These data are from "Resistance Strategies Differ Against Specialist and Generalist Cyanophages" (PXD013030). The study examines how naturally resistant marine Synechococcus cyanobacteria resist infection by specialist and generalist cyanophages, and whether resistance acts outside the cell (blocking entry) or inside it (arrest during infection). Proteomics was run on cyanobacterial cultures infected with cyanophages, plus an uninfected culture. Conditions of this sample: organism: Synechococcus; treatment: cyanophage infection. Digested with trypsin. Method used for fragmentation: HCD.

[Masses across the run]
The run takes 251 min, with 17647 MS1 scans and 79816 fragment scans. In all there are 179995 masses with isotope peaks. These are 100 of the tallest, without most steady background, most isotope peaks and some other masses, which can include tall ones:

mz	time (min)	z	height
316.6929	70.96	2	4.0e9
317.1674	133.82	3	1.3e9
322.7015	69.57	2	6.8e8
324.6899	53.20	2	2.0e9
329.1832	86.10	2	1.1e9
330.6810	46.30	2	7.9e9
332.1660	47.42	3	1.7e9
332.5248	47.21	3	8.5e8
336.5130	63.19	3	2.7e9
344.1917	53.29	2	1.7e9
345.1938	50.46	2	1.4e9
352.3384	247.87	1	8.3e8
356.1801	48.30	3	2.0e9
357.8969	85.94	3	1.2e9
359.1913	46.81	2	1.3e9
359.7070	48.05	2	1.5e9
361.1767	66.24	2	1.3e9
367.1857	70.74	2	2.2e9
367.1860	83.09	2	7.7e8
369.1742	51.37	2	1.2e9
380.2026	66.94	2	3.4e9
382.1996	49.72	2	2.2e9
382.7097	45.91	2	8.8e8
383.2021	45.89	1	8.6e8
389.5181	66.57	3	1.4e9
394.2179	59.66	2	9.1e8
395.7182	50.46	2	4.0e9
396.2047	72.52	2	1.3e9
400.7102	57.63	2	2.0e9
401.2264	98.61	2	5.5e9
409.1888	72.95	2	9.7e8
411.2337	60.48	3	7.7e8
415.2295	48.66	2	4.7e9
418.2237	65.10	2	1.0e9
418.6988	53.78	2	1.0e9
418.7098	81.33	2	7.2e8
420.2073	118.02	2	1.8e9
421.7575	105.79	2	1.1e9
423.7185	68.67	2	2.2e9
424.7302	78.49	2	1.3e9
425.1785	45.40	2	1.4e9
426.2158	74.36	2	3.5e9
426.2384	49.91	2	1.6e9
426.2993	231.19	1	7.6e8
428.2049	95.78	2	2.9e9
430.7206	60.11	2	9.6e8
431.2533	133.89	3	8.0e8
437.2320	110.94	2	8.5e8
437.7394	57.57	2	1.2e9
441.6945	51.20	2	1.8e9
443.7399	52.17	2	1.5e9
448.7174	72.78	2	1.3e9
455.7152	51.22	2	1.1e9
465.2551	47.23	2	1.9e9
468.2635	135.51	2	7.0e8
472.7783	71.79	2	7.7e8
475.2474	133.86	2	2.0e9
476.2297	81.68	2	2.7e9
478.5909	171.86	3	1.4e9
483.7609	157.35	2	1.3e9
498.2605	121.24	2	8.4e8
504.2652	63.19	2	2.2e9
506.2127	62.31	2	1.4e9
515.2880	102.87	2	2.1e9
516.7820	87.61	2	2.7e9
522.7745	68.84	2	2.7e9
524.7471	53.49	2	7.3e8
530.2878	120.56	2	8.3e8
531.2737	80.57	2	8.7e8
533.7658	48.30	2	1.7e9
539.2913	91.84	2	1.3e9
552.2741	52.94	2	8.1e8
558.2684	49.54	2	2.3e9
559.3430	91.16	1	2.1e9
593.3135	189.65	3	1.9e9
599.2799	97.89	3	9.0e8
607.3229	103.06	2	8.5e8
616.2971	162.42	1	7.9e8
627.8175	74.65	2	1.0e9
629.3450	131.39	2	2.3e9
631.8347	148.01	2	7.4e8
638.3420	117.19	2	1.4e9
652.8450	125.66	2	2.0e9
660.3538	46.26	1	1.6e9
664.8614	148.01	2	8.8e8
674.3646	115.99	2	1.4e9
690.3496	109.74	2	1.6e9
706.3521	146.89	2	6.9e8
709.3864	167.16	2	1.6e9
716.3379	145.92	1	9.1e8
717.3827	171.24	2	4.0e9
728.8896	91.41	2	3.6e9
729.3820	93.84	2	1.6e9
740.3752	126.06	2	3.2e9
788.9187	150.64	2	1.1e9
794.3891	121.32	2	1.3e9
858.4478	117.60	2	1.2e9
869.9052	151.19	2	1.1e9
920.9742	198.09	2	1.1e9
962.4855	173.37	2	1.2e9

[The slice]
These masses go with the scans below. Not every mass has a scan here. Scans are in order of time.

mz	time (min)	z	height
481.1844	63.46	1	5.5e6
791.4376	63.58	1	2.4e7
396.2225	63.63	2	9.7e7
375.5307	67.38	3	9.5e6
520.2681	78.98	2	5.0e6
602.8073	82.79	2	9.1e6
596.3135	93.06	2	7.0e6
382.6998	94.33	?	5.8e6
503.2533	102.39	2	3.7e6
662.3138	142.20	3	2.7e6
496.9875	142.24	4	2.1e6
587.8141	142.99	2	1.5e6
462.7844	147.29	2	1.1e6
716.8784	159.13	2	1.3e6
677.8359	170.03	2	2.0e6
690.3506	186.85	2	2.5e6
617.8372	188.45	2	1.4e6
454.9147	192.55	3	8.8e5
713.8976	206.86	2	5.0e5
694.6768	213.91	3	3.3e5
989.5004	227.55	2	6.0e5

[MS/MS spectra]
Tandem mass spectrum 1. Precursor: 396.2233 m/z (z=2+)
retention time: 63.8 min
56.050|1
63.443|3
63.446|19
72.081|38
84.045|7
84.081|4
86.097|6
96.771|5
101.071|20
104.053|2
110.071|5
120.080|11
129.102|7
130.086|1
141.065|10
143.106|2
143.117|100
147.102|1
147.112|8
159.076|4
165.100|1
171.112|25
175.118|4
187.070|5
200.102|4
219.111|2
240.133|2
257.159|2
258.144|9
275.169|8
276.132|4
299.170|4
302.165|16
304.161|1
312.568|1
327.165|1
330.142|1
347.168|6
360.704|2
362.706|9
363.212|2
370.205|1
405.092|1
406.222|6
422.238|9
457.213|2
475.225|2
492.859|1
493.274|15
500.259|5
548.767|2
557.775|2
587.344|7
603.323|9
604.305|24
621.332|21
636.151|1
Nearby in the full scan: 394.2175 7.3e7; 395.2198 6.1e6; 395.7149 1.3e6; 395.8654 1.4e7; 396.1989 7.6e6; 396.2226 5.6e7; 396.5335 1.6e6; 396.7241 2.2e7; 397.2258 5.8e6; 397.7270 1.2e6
Ion assignments:
72.08,immonium V
84.05,immonium Q-NH3
84.08,immonium K-NH3
101.07,immonium Q
120.08,immonium F
129.10,y1-H2O
130.09,y1-NH3
143.12,a2
147.11,y1
171.11,b2
200.10,int(QA)
219.11,int(AF)
257.16,y2-H2O
258.14,y2-NH3
275.17,y2
276.13,int(FQ)
299.17,b3
347.17,int(QAF)
360.70,y6++
370.21,b4
422.24,y3
475.23,int(QAFQ)
493.27,y4
604.31,y5-NH3
621.33,y5
Sequence: AVQAFQK (99%)

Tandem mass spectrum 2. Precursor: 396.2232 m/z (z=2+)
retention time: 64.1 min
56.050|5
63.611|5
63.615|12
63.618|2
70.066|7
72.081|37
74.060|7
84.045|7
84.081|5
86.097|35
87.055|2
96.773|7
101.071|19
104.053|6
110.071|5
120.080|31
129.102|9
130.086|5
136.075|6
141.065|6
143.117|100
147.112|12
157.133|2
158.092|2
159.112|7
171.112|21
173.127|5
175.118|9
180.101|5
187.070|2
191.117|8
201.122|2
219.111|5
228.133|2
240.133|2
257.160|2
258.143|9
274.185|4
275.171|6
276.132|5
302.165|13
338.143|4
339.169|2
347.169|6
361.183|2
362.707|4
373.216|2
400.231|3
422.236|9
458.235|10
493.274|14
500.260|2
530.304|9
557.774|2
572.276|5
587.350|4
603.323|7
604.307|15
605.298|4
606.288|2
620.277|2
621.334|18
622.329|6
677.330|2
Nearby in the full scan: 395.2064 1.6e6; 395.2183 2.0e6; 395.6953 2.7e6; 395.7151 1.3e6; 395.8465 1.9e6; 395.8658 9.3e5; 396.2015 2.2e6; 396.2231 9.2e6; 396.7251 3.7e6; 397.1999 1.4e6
The same precursor as scan 1 and at about the same time. The peaks in common include scan 1's b2, y1, y2, y3, y4 and y5.
Ion assignments:
72.08,immonium V
84.05,immonium Q-NH3
84.08,immonium K-NH3
101.07,immonium Q
120.08,immonium F
129.10,y1-H2O
130.09,y1-NH3
143.12,a2
147.11,y1
171.11,b2
191.12,int(AF-CO)
219.11,int(AF)
228.13,int(VQ)
257.16,y2-H2O
258.14,y2-NH3
275.17,y2
276.13,int(FQ)
347.17,int(QAF)
422.24,y3
493.27,y4
604.31,y5-NH3
621.33,y5
Sequence: AVQAFQK (99%)

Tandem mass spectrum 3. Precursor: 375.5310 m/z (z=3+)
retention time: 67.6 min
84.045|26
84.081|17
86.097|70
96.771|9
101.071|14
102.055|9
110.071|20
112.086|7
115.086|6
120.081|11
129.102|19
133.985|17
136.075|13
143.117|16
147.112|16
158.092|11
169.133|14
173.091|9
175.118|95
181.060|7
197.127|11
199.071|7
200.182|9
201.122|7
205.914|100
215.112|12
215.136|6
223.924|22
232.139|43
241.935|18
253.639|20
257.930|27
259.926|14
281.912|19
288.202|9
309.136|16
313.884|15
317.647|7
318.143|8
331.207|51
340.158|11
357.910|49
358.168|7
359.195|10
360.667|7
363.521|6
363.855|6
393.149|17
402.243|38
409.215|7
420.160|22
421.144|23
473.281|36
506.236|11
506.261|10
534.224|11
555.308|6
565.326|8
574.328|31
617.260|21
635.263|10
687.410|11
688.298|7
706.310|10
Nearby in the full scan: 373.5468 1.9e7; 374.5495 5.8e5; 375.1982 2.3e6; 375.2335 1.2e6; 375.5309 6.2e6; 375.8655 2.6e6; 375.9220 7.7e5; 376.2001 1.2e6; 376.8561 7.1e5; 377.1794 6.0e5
Ion assignments:
84.05,immonium Q-NH3
86.10,immonium L/I
101.07,a1
110.07,immonium H
112.09,immonium R-NH3
158.09,y1-NH3
173.09,int(TA)
175.12,y1
197.13,int(LT-H2O)
215.11,y2-NH3
215.14,int(LT)
232.14,y2
317.65,b6-H2O++
318.14,b6-NH3++
331.21,y3
402.24,y4
409.22,int(GHLT)
420.16,b4-H2O
421.14,b4-NH3
473.28,y5
534.22,b5-NH3
574.33,y6
687.41,y7
706.31,b7-NH3
Sequence: QDGHLTAAVGR (99%)

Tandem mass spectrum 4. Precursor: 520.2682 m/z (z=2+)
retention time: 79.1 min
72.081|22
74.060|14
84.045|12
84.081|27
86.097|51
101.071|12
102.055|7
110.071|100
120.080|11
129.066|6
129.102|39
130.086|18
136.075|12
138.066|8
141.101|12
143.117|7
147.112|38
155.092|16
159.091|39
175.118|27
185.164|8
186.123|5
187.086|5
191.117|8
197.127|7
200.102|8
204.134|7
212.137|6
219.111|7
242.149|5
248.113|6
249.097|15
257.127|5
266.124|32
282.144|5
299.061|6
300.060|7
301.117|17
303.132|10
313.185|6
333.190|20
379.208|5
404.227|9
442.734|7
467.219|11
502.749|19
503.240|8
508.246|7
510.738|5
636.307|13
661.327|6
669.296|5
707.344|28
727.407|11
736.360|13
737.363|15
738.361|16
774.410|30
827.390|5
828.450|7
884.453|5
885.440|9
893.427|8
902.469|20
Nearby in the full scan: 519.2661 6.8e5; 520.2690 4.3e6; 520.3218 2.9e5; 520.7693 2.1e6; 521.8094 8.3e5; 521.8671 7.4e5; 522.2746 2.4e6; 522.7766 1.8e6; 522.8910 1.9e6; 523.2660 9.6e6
Ion assignments:
84.05,immonium E-H2O
84.08,immonium K-NH3
86.10,immonium L/I
101.07,immonium Q
102.06,immonium E
110.07,immonium H
129.10,y1-H2O
130.09,y1-NH3
147.11,y1
159.09,immonium W
200.10,int(QA)
242.15,int(QL)
248.11,b2-H2O
249.10,b2-NH3
266.12,b2
333.19,y2
379.21,b3
404.23,y3
442.73,y7-H2O++
508.25,b4
636.31,b5
661.33,y5
707.34,b6
774.41,y6
884.45,y7-H2O
885.44,y7-NH3
893.43,b7
902.47,y7
Sequence: HQLEQAWK (99%)

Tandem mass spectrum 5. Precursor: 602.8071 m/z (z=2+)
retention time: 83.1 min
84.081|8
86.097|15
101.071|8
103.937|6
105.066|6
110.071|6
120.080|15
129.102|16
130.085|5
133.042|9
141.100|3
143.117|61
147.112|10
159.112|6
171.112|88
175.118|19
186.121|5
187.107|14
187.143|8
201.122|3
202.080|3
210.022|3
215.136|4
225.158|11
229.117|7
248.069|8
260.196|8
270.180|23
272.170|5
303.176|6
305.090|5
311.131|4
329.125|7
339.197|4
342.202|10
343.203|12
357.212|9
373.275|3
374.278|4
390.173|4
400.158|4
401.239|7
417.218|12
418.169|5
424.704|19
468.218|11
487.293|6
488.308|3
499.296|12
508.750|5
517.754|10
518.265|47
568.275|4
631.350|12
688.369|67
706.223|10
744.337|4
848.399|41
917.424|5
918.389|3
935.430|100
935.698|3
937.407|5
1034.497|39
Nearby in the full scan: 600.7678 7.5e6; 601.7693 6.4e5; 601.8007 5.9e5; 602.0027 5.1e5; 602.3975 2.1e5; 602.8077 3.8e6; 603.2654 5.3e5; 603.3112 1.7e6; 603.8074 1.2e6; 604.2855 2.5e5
Ion assignments:
86.10,immonium L/I
101.07,immonium Q
133.04,immonium C(cam)
143.12,a2
159.11,int(VS-CO)
171.11,b2
175.12,y1
187.11,int(VS)
187.14,int(IT-CO)
215.14,int(IT)
248.07,int(SC[Carbamidomethyl])
270.18,b3
303.18,y2
305.09,int(SC[Carbamidomethyl]G)
339.20,b4-H2O
357.21,b4
417.22,y3
424.70,y7++
468.22,y8++
508.75,y9-H2O++
517.75,y9++
518.27,y4
631.35,y5
688.37,y6
848.40,y7
917.42,y8-H2O
935.43,y8
1034.50,y9
Sequence: AVVSC[Carbamidomethyl]GITNQR (99%)

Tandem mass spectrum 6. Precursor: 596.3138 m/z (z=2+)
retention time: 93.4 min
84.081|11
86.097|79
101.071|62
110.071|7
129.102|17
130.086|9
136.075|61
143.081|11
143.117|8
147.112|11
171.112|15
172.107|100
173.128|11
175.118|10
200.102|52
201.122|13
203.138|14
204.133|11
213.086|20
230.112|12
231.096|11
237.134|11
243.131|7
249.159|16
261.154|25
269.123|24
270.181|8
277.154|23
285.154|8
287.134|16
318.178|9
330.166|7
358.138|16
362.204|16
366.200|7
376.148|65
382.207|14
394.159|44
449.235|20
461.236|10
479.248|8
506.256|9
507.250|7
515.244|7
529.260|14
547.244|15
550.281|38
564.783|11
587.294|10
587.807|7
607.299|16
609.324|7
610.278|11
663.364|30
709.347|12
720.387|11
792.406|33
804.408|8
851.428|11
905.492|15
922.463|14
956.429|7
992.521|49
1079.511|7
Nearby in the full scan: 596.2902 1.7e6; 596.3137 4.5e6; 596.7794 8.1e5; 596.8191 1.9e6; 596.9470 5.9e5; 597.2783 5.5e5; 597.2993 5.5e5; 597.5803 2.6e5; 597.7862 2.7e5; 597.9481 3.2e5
Ion assignments: -
Sequence: no reliable match

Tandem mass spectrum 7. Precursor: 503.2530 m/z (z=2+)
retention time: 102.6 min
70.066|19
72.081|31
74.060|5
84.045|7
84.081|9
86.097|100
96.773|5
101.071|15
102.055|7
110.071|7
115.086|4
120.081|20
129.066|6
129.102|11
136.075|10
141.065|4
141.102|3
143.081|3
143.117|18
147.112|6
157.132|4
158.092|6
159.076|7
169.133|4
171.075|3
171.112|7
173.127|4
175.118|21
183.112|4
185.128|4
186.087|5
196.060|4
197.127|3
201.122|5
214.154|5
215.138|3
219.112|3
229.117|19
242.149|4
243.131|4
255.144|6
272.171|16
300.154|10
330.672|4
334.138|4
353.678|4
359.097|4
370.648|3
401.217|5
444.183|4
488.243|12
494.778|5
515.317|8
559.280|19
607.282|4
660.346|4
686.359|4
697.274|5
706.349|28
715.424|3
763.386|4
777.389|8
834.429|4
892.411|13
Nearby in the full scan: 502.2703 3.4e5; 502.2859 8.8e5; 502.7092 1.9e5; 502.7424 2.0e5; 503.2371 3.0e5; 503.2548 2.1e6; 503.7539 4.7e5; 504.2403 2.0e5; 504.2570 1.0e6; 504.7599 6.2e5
Ion assignments:
70.07,immonium P
84.05,immonium E-H2O
86.10,immonium L/I
102.06,immonium E
120.08,immonium F
141.07,int(AS-H2O)
158.09,y1-NH3
159.08,int(AS)
175.12,y1
201.12,a2
219.11,int(AF)
229.12,b2
255.14,y2-NH3
272.17,y2
300.15,b3
334.14,int(N[Deamidated]AF)
353.68,y6++
401.22,y3
488.24,y4
559.28,y5
706.35,y6
777.39,y7
892.41,y8
Sequence: LN[Deamidated]AFASEPR (99%)

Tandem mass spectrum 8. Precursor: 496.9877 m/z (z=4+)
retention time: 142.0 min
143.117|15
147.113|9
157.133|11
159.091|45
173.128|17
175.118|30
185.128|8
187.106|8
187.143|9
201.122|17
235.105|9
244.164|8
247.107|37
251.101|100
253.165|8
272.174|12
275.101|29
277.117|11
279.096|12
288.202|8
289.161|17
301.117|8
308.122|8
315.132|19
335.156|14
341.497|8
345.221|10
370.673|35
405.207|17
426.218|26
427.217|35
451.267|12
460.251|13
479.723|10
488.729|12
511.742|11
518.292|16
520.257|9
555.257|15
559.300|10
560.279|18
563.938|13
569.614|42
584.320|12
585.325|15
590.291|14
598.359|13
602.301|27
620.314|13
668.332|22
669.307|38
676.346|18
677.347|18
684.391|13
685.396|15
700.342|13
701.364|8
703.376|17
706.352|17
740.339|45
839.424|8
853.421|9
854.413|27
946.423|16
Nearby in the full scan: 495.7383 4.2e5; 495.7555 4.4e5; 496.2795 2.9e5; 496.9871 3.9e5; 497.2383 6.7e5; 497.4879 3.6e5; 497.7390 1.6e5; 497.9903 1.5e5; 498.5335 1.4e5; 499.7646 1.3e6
Ion assignments:
157.13,int(LA-CO)
159.09,immonium W
175.12,y1
185.13,int(LA)
251.10,a2
279.10,b2
289.16,y3
335.16,y6++
370.67,y7++
426.22,y4
427.22,y8++
511.74,y9-NH3++
520.26,y9++
555.26,y5
569.61,y15+++
669.31,y6
740.34,y7
853.42,y8
946.42,b8
Sequence: DYLRPDGEWLANEHGGR (99%)

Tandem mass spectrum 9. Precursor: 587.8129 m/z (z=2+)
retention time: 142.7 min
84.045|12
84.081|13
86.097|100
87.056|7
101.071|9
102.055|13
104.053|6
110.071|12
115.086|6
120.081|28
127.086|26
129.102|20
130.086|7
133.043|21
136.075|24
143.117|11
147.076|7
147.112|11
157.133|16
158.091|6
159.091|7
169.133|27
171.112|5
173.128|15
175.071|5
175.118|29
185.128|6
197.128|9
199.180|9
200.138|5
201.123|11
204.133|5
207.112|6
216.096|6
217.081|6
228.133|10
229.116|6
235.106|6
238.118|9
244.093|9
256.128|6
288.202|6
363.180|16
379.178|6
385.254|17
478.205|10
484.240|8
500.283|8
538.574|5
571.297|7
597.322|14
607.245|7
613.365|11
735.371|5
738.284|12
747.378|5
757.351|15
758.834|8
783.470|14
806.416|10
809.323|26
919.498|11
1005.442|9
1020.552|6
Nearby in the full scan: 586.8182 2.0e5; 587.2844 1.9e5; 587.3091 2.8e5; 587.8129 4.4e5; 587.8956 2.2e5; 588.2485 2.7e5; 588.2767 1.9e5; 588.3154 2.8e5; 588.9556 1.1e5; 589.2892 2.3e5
Ion assignments: -
Sequence: none found

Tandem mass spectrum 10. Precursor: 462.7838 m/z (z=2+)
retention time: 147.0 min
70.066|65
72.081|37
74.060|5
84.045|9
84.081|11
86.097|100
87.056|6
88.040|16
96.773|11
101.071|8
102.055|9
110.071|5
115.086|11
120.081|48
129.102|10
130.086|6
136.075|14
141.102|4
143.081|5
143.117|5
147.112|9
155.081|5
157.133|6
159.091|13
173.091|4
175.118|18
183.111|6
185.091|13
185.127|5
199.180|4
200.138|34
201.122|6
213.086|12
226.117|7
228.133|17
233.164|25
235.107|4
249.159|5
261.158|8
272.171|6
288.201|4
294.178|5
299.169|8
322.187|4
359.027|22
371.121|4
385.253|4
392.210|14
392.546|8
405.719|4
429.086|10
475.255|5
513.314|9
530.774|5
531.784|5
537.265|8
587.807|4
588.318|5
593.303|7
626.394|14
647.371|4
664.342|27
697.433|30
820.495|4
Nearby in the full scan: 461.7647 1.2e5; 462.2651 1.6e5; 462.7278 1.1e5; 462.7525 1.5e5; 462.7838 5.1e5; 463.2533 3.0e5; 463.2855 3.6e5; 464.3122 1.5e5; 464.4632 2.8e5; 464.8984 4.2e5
Ion assignments:
70.07,immonium P
84.05,immonium Q-NH3
86.10,immonium L/I
87.06,a1
101.07,immonium Q
175.12,y1
200.14,a2
228.13,b2
272.17,y2
299.17,b3
385.25,y3
513.31,y4
626.39,y5
697.43,y6
Sequence: NLALQIPR (99%)

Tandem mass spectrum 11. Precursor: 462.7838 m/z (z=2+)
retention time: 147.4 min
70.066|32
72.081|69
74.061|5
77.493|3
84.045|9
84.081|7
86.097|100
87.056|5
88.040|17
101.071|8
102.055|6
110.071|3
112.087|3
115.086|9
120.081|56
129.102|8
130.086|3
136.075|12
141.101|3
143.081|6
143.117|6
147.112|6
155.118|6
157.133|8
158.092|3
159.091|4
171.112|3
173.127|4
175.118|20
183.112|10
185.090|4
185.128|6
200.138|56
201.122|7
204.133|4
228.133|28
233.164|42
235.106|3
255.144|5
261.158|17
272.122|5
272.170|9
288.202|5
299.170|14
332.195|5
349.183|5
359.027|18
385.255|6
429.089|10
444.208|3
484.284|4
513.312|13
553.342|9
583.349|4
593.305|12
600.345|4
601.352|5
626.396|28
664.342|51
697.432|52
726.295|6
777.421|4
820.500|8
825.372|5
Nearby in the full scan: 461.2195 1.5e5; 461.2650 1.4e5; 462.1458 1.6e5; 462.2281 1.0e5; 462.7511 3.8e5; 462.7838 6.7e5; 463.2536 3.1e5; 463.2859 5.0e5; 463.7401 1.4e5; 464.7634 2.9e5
Same precursor as scan 10 and at about the same time. Shared peaks include scan 10's b2, b3, y1, y2, y3, y4, y5 and y6.
Ion assignments:
70.07,immonium P
84.05,immonium Q-NH3
86.10,immonium L/I
87.06,a1
101.07,immonium Q
112.09,immonium R-NH3
157.13,int(LA-CO)
158.09,y1-NH3
175.12,y1
185.13,int(LA)
200.14,a2
228.13,b2
255.14,y2-NH3
272.17,y2
299.17,b3
385.26,y3
513.31,y4
626.40,y5
697.43,y6
Sequence: NLALQIPR (99%)

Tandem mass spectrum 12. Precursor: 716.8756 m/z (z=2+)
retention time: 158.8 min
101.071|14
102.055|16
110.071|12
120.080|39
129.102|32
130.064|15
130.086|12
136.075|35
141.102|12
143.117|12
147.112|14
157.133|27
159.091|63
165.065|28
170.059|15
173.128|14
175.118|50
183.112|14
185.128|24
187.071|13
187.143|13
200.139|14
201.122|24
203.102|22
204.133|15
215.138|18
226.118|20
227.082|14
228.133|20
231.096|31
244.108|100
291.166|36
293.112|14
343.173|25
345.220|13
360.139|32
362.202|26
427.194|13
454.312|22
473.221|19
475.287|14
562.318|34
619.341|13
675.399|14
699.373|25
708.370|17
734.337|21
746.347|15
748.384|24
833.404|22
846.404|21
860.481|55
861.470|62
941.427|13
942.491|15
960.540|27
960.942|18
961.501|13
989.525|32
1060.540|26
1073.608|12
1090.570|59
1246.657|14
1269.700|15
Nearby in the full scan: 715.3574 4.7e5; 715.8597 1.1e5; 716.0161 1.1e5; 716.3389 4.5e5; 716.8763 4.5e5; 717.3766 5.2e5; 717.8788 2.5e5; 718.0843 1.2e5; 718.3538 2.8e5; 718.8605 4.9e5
Ion assignments:
102.06,immonium E
175.12,y1
203.10,a2
231.10,b2
360.14,b3
473.22,b4
619.34,y5
708.37,parent-NH3++
748.38,y6
861.47,y7
960.54,y8
1073.61,y9
Sequence: TEELVIETETLR (99%)

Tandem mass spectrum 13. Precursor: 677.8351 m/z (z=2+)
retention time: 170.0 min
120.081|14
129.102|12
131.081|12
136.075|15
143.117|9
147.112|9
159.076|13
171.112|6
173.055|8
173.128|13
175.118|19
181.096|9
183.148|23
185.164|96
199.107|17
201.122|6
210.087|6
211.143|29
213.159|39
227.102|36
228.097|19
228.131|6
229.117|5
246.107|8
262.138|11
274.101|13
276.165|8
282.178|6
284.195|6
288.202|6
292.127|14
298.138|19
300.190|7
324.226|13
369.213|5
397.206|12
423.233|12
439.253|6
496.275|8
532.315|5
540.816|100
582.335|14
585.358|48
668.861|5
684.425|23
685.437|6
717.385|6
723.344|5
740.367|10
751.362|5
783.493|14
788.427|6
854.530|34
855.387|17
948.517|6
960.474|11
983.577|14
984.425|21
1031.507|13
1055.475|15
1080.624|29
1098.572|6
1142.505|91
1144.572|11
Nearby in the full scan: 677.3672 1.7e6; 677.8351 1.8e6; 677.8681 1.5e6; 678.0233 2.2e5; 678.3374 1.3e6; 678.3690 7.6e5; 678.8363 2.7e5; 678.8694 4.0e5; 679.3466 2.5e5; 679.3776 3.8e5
Ion assignments:
120.08,immonium F
175.12,y1
185.16,a2
213.16,b2
276.17,y2
282.18,b3-H2O
300.19,b3
423.23,y3
723.34,y5-NH3
740.37,y5
1055.48,y8
1142.51,y9
Sequence: LVSAEDW[Dioxidation]VFTR (90%)

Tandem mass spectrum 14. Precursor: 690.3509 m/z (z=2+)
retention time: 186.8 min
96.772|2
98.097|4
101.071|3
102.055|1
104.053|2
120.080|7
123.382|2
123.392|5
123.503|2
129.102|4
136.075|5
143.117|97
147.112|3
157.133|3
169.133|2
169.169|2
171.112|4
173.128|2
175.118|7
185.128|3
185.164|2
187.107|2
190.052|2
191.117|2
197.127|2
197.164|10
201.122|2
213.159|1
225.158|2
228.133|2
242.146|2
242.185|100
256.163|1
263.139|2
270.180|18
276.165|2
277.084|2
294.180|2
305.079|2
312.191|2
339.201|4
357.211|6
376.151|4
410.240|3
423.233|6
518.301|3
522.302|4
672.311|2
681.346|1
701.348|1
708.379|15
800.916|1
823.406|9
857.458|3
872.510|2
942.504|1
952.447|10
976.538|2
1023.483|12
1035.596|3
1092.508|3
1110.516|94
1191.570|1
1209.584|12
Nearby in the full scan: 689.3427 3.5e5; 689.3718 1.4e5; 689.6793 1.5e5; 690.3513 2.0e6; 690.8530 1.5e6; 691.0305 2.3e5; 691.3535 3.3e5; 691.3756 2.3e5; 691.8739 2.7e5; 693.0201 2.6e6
Relative to scan 13, this peptide measures about 25.03 Da heavier. Recurring here: scan 13's y1, y2 and y3.
Ion assignments:
102.06,immonium E
120.08,immonium F
143.12,a1
171.11,b1
175.12,y1
187.11,int(VS)
242.19,a2
270.18,b2
276.17,y2
339.20,b3-H2O
357.21,b3
410.24,b4-H2O
423.23,y3
522.30,y4
672.31,b6
681.35,parent-H2O++
708.38,y5
823.41,y6
952.45,y7
1023.48,y8
1092.51,y9-H2O
1110.52,y9
1191.57,y10-H2O
1209.58,y10
Sequence: [Carbamidomethyl]-LVSAEDWVFTR (80%)

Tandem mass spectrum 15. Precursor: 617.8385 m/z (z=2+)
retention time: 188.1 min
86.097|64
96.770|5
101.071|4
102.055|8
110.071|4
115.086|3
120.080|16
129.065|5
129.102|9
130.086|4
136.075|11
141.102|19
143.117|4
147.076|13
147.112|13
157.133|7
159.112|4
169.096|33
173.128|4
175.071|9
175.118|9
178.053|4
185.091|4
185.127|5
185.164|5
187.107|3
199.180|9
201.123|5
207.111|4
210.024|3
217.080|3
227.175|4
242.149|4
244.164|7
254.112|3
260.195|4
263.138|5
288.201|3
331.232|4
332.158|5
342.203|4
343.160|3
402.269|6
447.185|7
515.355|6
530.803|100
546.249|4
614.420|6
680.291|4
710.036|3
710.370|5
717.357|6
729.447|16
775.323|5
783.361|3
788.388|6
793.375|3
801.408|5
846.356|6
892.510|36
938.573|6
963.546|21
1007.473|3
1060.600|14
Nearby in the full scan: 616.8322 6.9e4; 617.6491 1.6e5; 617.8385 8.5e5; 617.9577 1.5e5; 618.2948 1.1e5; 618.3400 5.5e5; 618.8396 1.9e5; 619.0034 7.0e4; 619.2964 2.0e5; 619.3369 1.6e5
Ion assignments:
86.10,immonium L/I
129.10,y1-H2O
130.09,y1-NH3
136.08,immonium Y
141.10,int(PA-CO)
147.08,a2
147.11,y1
157.13,int(IA-CO)
169.10,int(PA)
175.07,b2
185.09,int(SP)
185.13,int(IA)
254.11,b3-H2O
260.20,y2
331.23,y3
332.16,int(PAY)
343.16,b4
402.27,y4
447.19,int(PAYD)
515.36,y5
530.80,y10++
546.25,int(PAYDV)
614.42,y6
729.45,y7
892.51,y8
963.55,y9
1060.60,y10
Sequence: SSPAYDVIAALK (99%)

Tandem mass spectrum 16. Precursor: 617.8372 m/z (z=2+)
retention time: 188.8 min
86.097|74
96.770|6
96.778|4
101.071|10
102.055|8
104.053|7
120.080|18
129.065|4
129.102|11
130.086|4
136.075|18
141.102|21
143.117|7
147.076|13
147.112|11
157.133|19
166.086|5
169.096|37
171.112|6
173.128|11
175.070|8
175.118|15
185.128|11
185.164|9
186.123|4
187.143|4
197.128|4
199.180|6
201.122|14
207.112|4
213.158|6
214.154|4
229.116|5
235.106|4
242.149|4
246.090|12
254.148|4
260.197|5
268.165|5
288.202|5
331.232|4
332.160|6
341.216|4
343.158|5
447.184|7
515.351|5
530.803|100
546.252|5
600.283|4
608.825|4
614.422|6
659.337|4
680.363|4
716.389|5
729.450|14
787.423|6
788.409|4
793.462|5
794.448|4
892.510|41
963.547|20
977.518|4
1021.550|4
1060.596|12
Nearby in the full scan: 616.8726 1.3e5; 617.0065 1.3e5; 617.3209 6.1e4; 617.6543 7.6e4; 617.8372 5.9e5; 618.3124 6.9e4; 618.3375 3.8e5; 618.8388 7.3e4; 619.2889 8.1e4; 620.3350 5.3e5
The same precursor as scan 15. The peaks in common include scan 15's y3, y5, y6, y7, y8, y9, y10 and y10++.
Ion assignments:
86.10,immonium L/I
129.10,y1-H2O
130.09,y1-NH3
136.08,immonium Y
141.10,int(PA-CO)
147.08,a2
147.11,y1
157.13,int(IA-CO)
169.10,int(PA)
175.07,b2
185.13,int(IA)
185.16,int(VI-CO)
207.11,int(AY-CO)
213.16,int(VI)
235.11,int(AY)
260.20,y2
331.23,y3
332.16,int(PAY)
343.16,b4
447.18,int(PAYD)
515.35,y5
530.80,y10++
546.25,int(PAYDV)
608.83,parent-H2O++
614.42,y6
659.34,int(PAYDVI)
729.45,y7
892.51,y8
963.55,y9
1060.60,y10
Sequence: SSPAYDVIAALK (99%)

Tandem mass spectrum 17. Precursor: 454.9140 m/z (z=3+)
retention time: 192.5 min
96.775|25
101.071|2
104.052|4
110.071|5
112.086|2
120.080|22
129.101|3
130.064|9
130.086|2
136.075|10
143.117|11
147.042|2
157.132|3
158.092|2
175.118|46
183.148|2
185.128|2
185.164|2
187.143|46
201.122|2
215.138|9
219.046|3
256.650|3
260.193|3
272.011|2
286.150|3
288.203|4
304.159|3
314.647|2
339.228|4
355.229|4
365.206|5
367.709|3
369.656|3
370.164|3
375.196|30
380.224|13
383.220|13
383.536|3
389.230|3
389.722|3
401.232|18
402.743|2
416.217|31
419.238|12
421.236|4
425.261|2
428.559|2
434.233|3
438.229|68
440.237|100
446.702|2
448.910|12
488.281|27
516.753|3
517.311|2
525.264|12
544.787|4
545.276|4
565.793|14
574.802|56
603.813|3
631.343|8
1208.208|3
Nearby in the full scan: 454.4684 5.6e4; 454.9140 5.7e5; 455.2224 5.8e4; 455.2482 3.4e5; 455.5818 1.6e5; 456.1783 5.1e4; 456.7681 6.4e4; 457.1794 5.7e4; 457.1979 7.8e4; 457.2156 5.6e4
Ion assignments:
112.09,immonium R-NH3
158.09,y1-NH3
175.12,y1
187.14,a2
215.14,b2
286.15,y2-H2O
304.16,y2
369.66,y6++
375.20,y3
383.54,y10+++
448.91,parent-H2O+++
488.28,y4
516.75,y9-NH3++
525.26,y9++
565.79,y10-H2O++
574.80,y10++
631.34,y11++
Sequence: TIVVVLPDLAER + a calcium ion in place of two protons (+37.947 Da) (site open) (90%)

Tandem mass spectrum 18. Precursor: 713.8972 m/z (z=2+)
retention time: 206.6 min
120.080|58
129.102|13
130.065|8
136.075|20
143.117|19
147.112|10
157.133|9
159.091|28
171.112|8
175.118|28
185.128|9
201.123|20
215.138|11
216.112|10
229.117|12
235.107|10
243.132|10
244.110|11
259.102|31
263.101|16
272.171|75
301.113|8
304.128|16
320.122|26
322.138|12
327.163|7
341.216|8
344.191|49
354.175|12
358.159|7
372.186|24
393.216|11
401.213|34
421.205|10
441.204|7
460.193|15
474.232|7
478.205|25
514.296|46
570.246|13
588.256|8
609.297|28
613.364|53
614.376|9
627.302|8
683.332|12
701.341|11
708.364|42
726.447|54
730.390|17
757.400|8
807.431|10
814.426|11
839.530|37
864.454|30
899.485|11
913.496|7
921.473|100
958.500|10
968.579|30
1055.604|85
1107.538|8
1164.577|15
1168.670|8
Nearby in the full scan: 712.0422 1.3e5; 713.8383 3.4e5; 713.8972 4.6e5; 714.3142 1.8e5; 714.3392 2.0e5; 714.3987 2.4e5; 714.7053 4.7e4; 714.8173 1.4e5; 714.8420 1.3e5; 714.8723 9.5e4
Ion assignments:
143.12,int(GL-CO)
171.11,int(GL)
175.12,y1
201.12,int(LS)
215.14,int(EL-CO)
243.13,int(EL)
259.10,b4
272.17,y2
344.19,a5
354.18,b5-H2O
372.19,b5
401.21,y3
441.20,b6-H2O
514.30,y4
570.25,b7-H2O
588.26,b7
613.36,y5
683.33,b8-H2O
701.34,b8
726.45,y6
814.43,b9
839.53,y7
913.50,b10
968.58,y8
1055.60,y9
Sequence: SGGGLSELLVLEPR (99%)

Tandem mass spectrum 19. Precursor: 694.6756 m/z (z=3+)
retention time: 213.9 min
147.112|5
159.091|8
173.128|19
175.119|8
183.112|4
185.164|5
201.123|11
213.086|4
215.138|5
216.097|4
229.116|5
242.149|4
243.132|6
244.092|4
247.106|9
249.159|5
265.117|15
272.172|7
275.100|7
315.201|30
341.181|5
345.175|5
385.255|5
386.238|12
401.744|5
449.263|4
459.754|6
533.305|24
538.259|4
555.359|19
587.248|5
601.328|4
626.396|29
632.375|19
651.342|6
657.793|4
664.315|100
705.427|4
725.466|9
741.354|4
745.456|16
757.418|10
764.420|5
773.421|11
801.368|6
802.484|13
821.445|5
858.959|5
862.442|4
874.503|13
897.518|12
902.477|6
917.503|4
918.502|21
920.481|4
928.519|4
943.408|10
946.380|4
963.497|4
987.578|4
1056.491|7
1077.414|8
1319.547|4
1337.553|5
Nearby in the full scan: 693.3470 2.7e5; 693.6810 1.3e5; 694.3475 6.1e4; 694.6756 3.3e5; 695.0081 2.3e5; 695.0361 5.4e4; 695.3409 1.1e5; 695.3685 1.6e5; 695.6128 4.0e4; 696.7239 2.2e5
Ion assignments:
147.11,y1
201.12,y2-NH3
265.12,a2
275.10,b2-H2O
315.20,y3
341.18,int(PDK)
386.24,y4
533.31,y5
632.38,y6
745.46,y7
764.42,y14-H2O++
773.42,y14++
874.50,y8
946.38,b8-H2O
987.58,y9
1077.41,b9-H2O
1319.55,b11-H2O
1337.55,b11
Sequence: EYEDPDKSMLELVFAPAK (99%)

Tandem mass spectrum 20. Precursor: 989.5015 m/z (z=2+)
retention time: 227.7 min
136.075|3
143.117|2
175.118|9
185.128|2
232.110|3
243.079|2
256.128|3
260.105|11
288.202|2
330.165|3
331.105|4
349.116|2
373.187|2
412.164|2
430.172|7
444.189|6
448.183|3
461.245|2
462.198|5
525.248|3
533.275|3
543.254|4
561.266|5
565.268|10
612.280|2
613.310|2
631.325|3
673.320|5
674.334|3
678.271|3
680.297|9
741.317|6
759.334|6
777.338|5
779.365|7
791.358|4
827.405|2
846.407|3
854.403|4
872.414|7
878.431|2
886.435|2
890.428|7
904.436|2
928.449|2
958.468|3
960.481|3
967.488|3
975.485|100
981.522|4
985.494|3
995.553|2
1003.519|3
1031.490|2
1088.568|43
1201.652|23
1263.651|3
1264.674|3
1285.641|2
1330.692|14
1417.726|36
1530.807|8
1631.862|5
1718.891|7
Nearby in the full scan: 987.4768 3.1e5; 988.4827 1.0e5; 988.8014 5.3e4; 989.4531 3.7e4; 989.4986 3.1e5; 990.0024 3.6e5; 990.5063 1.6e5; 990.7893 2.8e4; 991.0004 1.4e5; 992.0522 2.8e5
Ion assignments:
175.12,y1
232.11,a2
260.11,b2
330.17,int(LSE)
331.11,int(C[Carbamidomethyl]ST-H2O)
349.12,int(C[Carbamidomethyl]ST)
430.17,b4-H2O
448.18,b4
462.20,int(C[Carbamidomethyl]STL)
533.28,a5
543.25,b5-H2O
561.27,b5
565.27,y4
680.30,y5
759.33,b7-H2O
777.34,b7
779.37,y6
872.41,b8-H2O
878.43,y7
890.43,b8
975.49,y8
985.49,b9-H2O
1088.57,y9
1201.65,y10
1330.69,y11
1417.73,y12
1530.81,y13
1631.86,y14
1718.89,y15
Sequence: VC[Carbamidomethyl]STLSEILPVVDNFER (99%)

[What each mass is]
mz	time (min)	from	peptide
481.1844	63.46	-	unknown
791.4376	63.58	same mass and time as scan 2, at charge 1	AVQAFQK
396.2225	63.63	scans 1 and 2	AVQAFQK
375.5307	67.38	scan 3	QDGHLTAAVGR
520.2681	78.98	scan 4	HQLEQAWK
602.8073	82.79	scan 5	AVVSC[Carbamidomethyl]GITNQR
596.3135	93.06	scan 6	unknown
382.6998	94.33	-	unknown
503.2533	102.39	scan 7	LN[Deamidated]AFASEPR
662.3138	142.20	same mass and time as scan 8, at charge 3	DYLRPDGEWLANEHGGR
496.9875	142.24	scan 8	DYLRPDGEWLANEHGGR
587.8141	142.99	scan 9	unknown
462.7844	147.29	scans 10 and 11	NLALQIPR
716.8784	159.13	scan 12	TEELVIETETLR
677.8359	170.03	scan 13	LVSAEDW[Dioxidation]VFTR
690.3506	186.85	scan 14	[Carbamidomethyl]-LVSAEDWVFTR (uncertain)
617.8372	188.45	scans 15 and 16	SSPAYDVIAALK
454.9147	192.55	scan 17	TIVVVLPDLAER with a calcium ion in place of two protons (+37.947 Da) (unlocalised)
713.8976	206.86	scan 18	SGGGLSELLVLEPR
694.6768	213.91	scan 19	EYEDPDKSMLELVFAPAK
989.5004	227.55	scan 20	VC[Carbamidomethyl]STLSEILPVVDNFER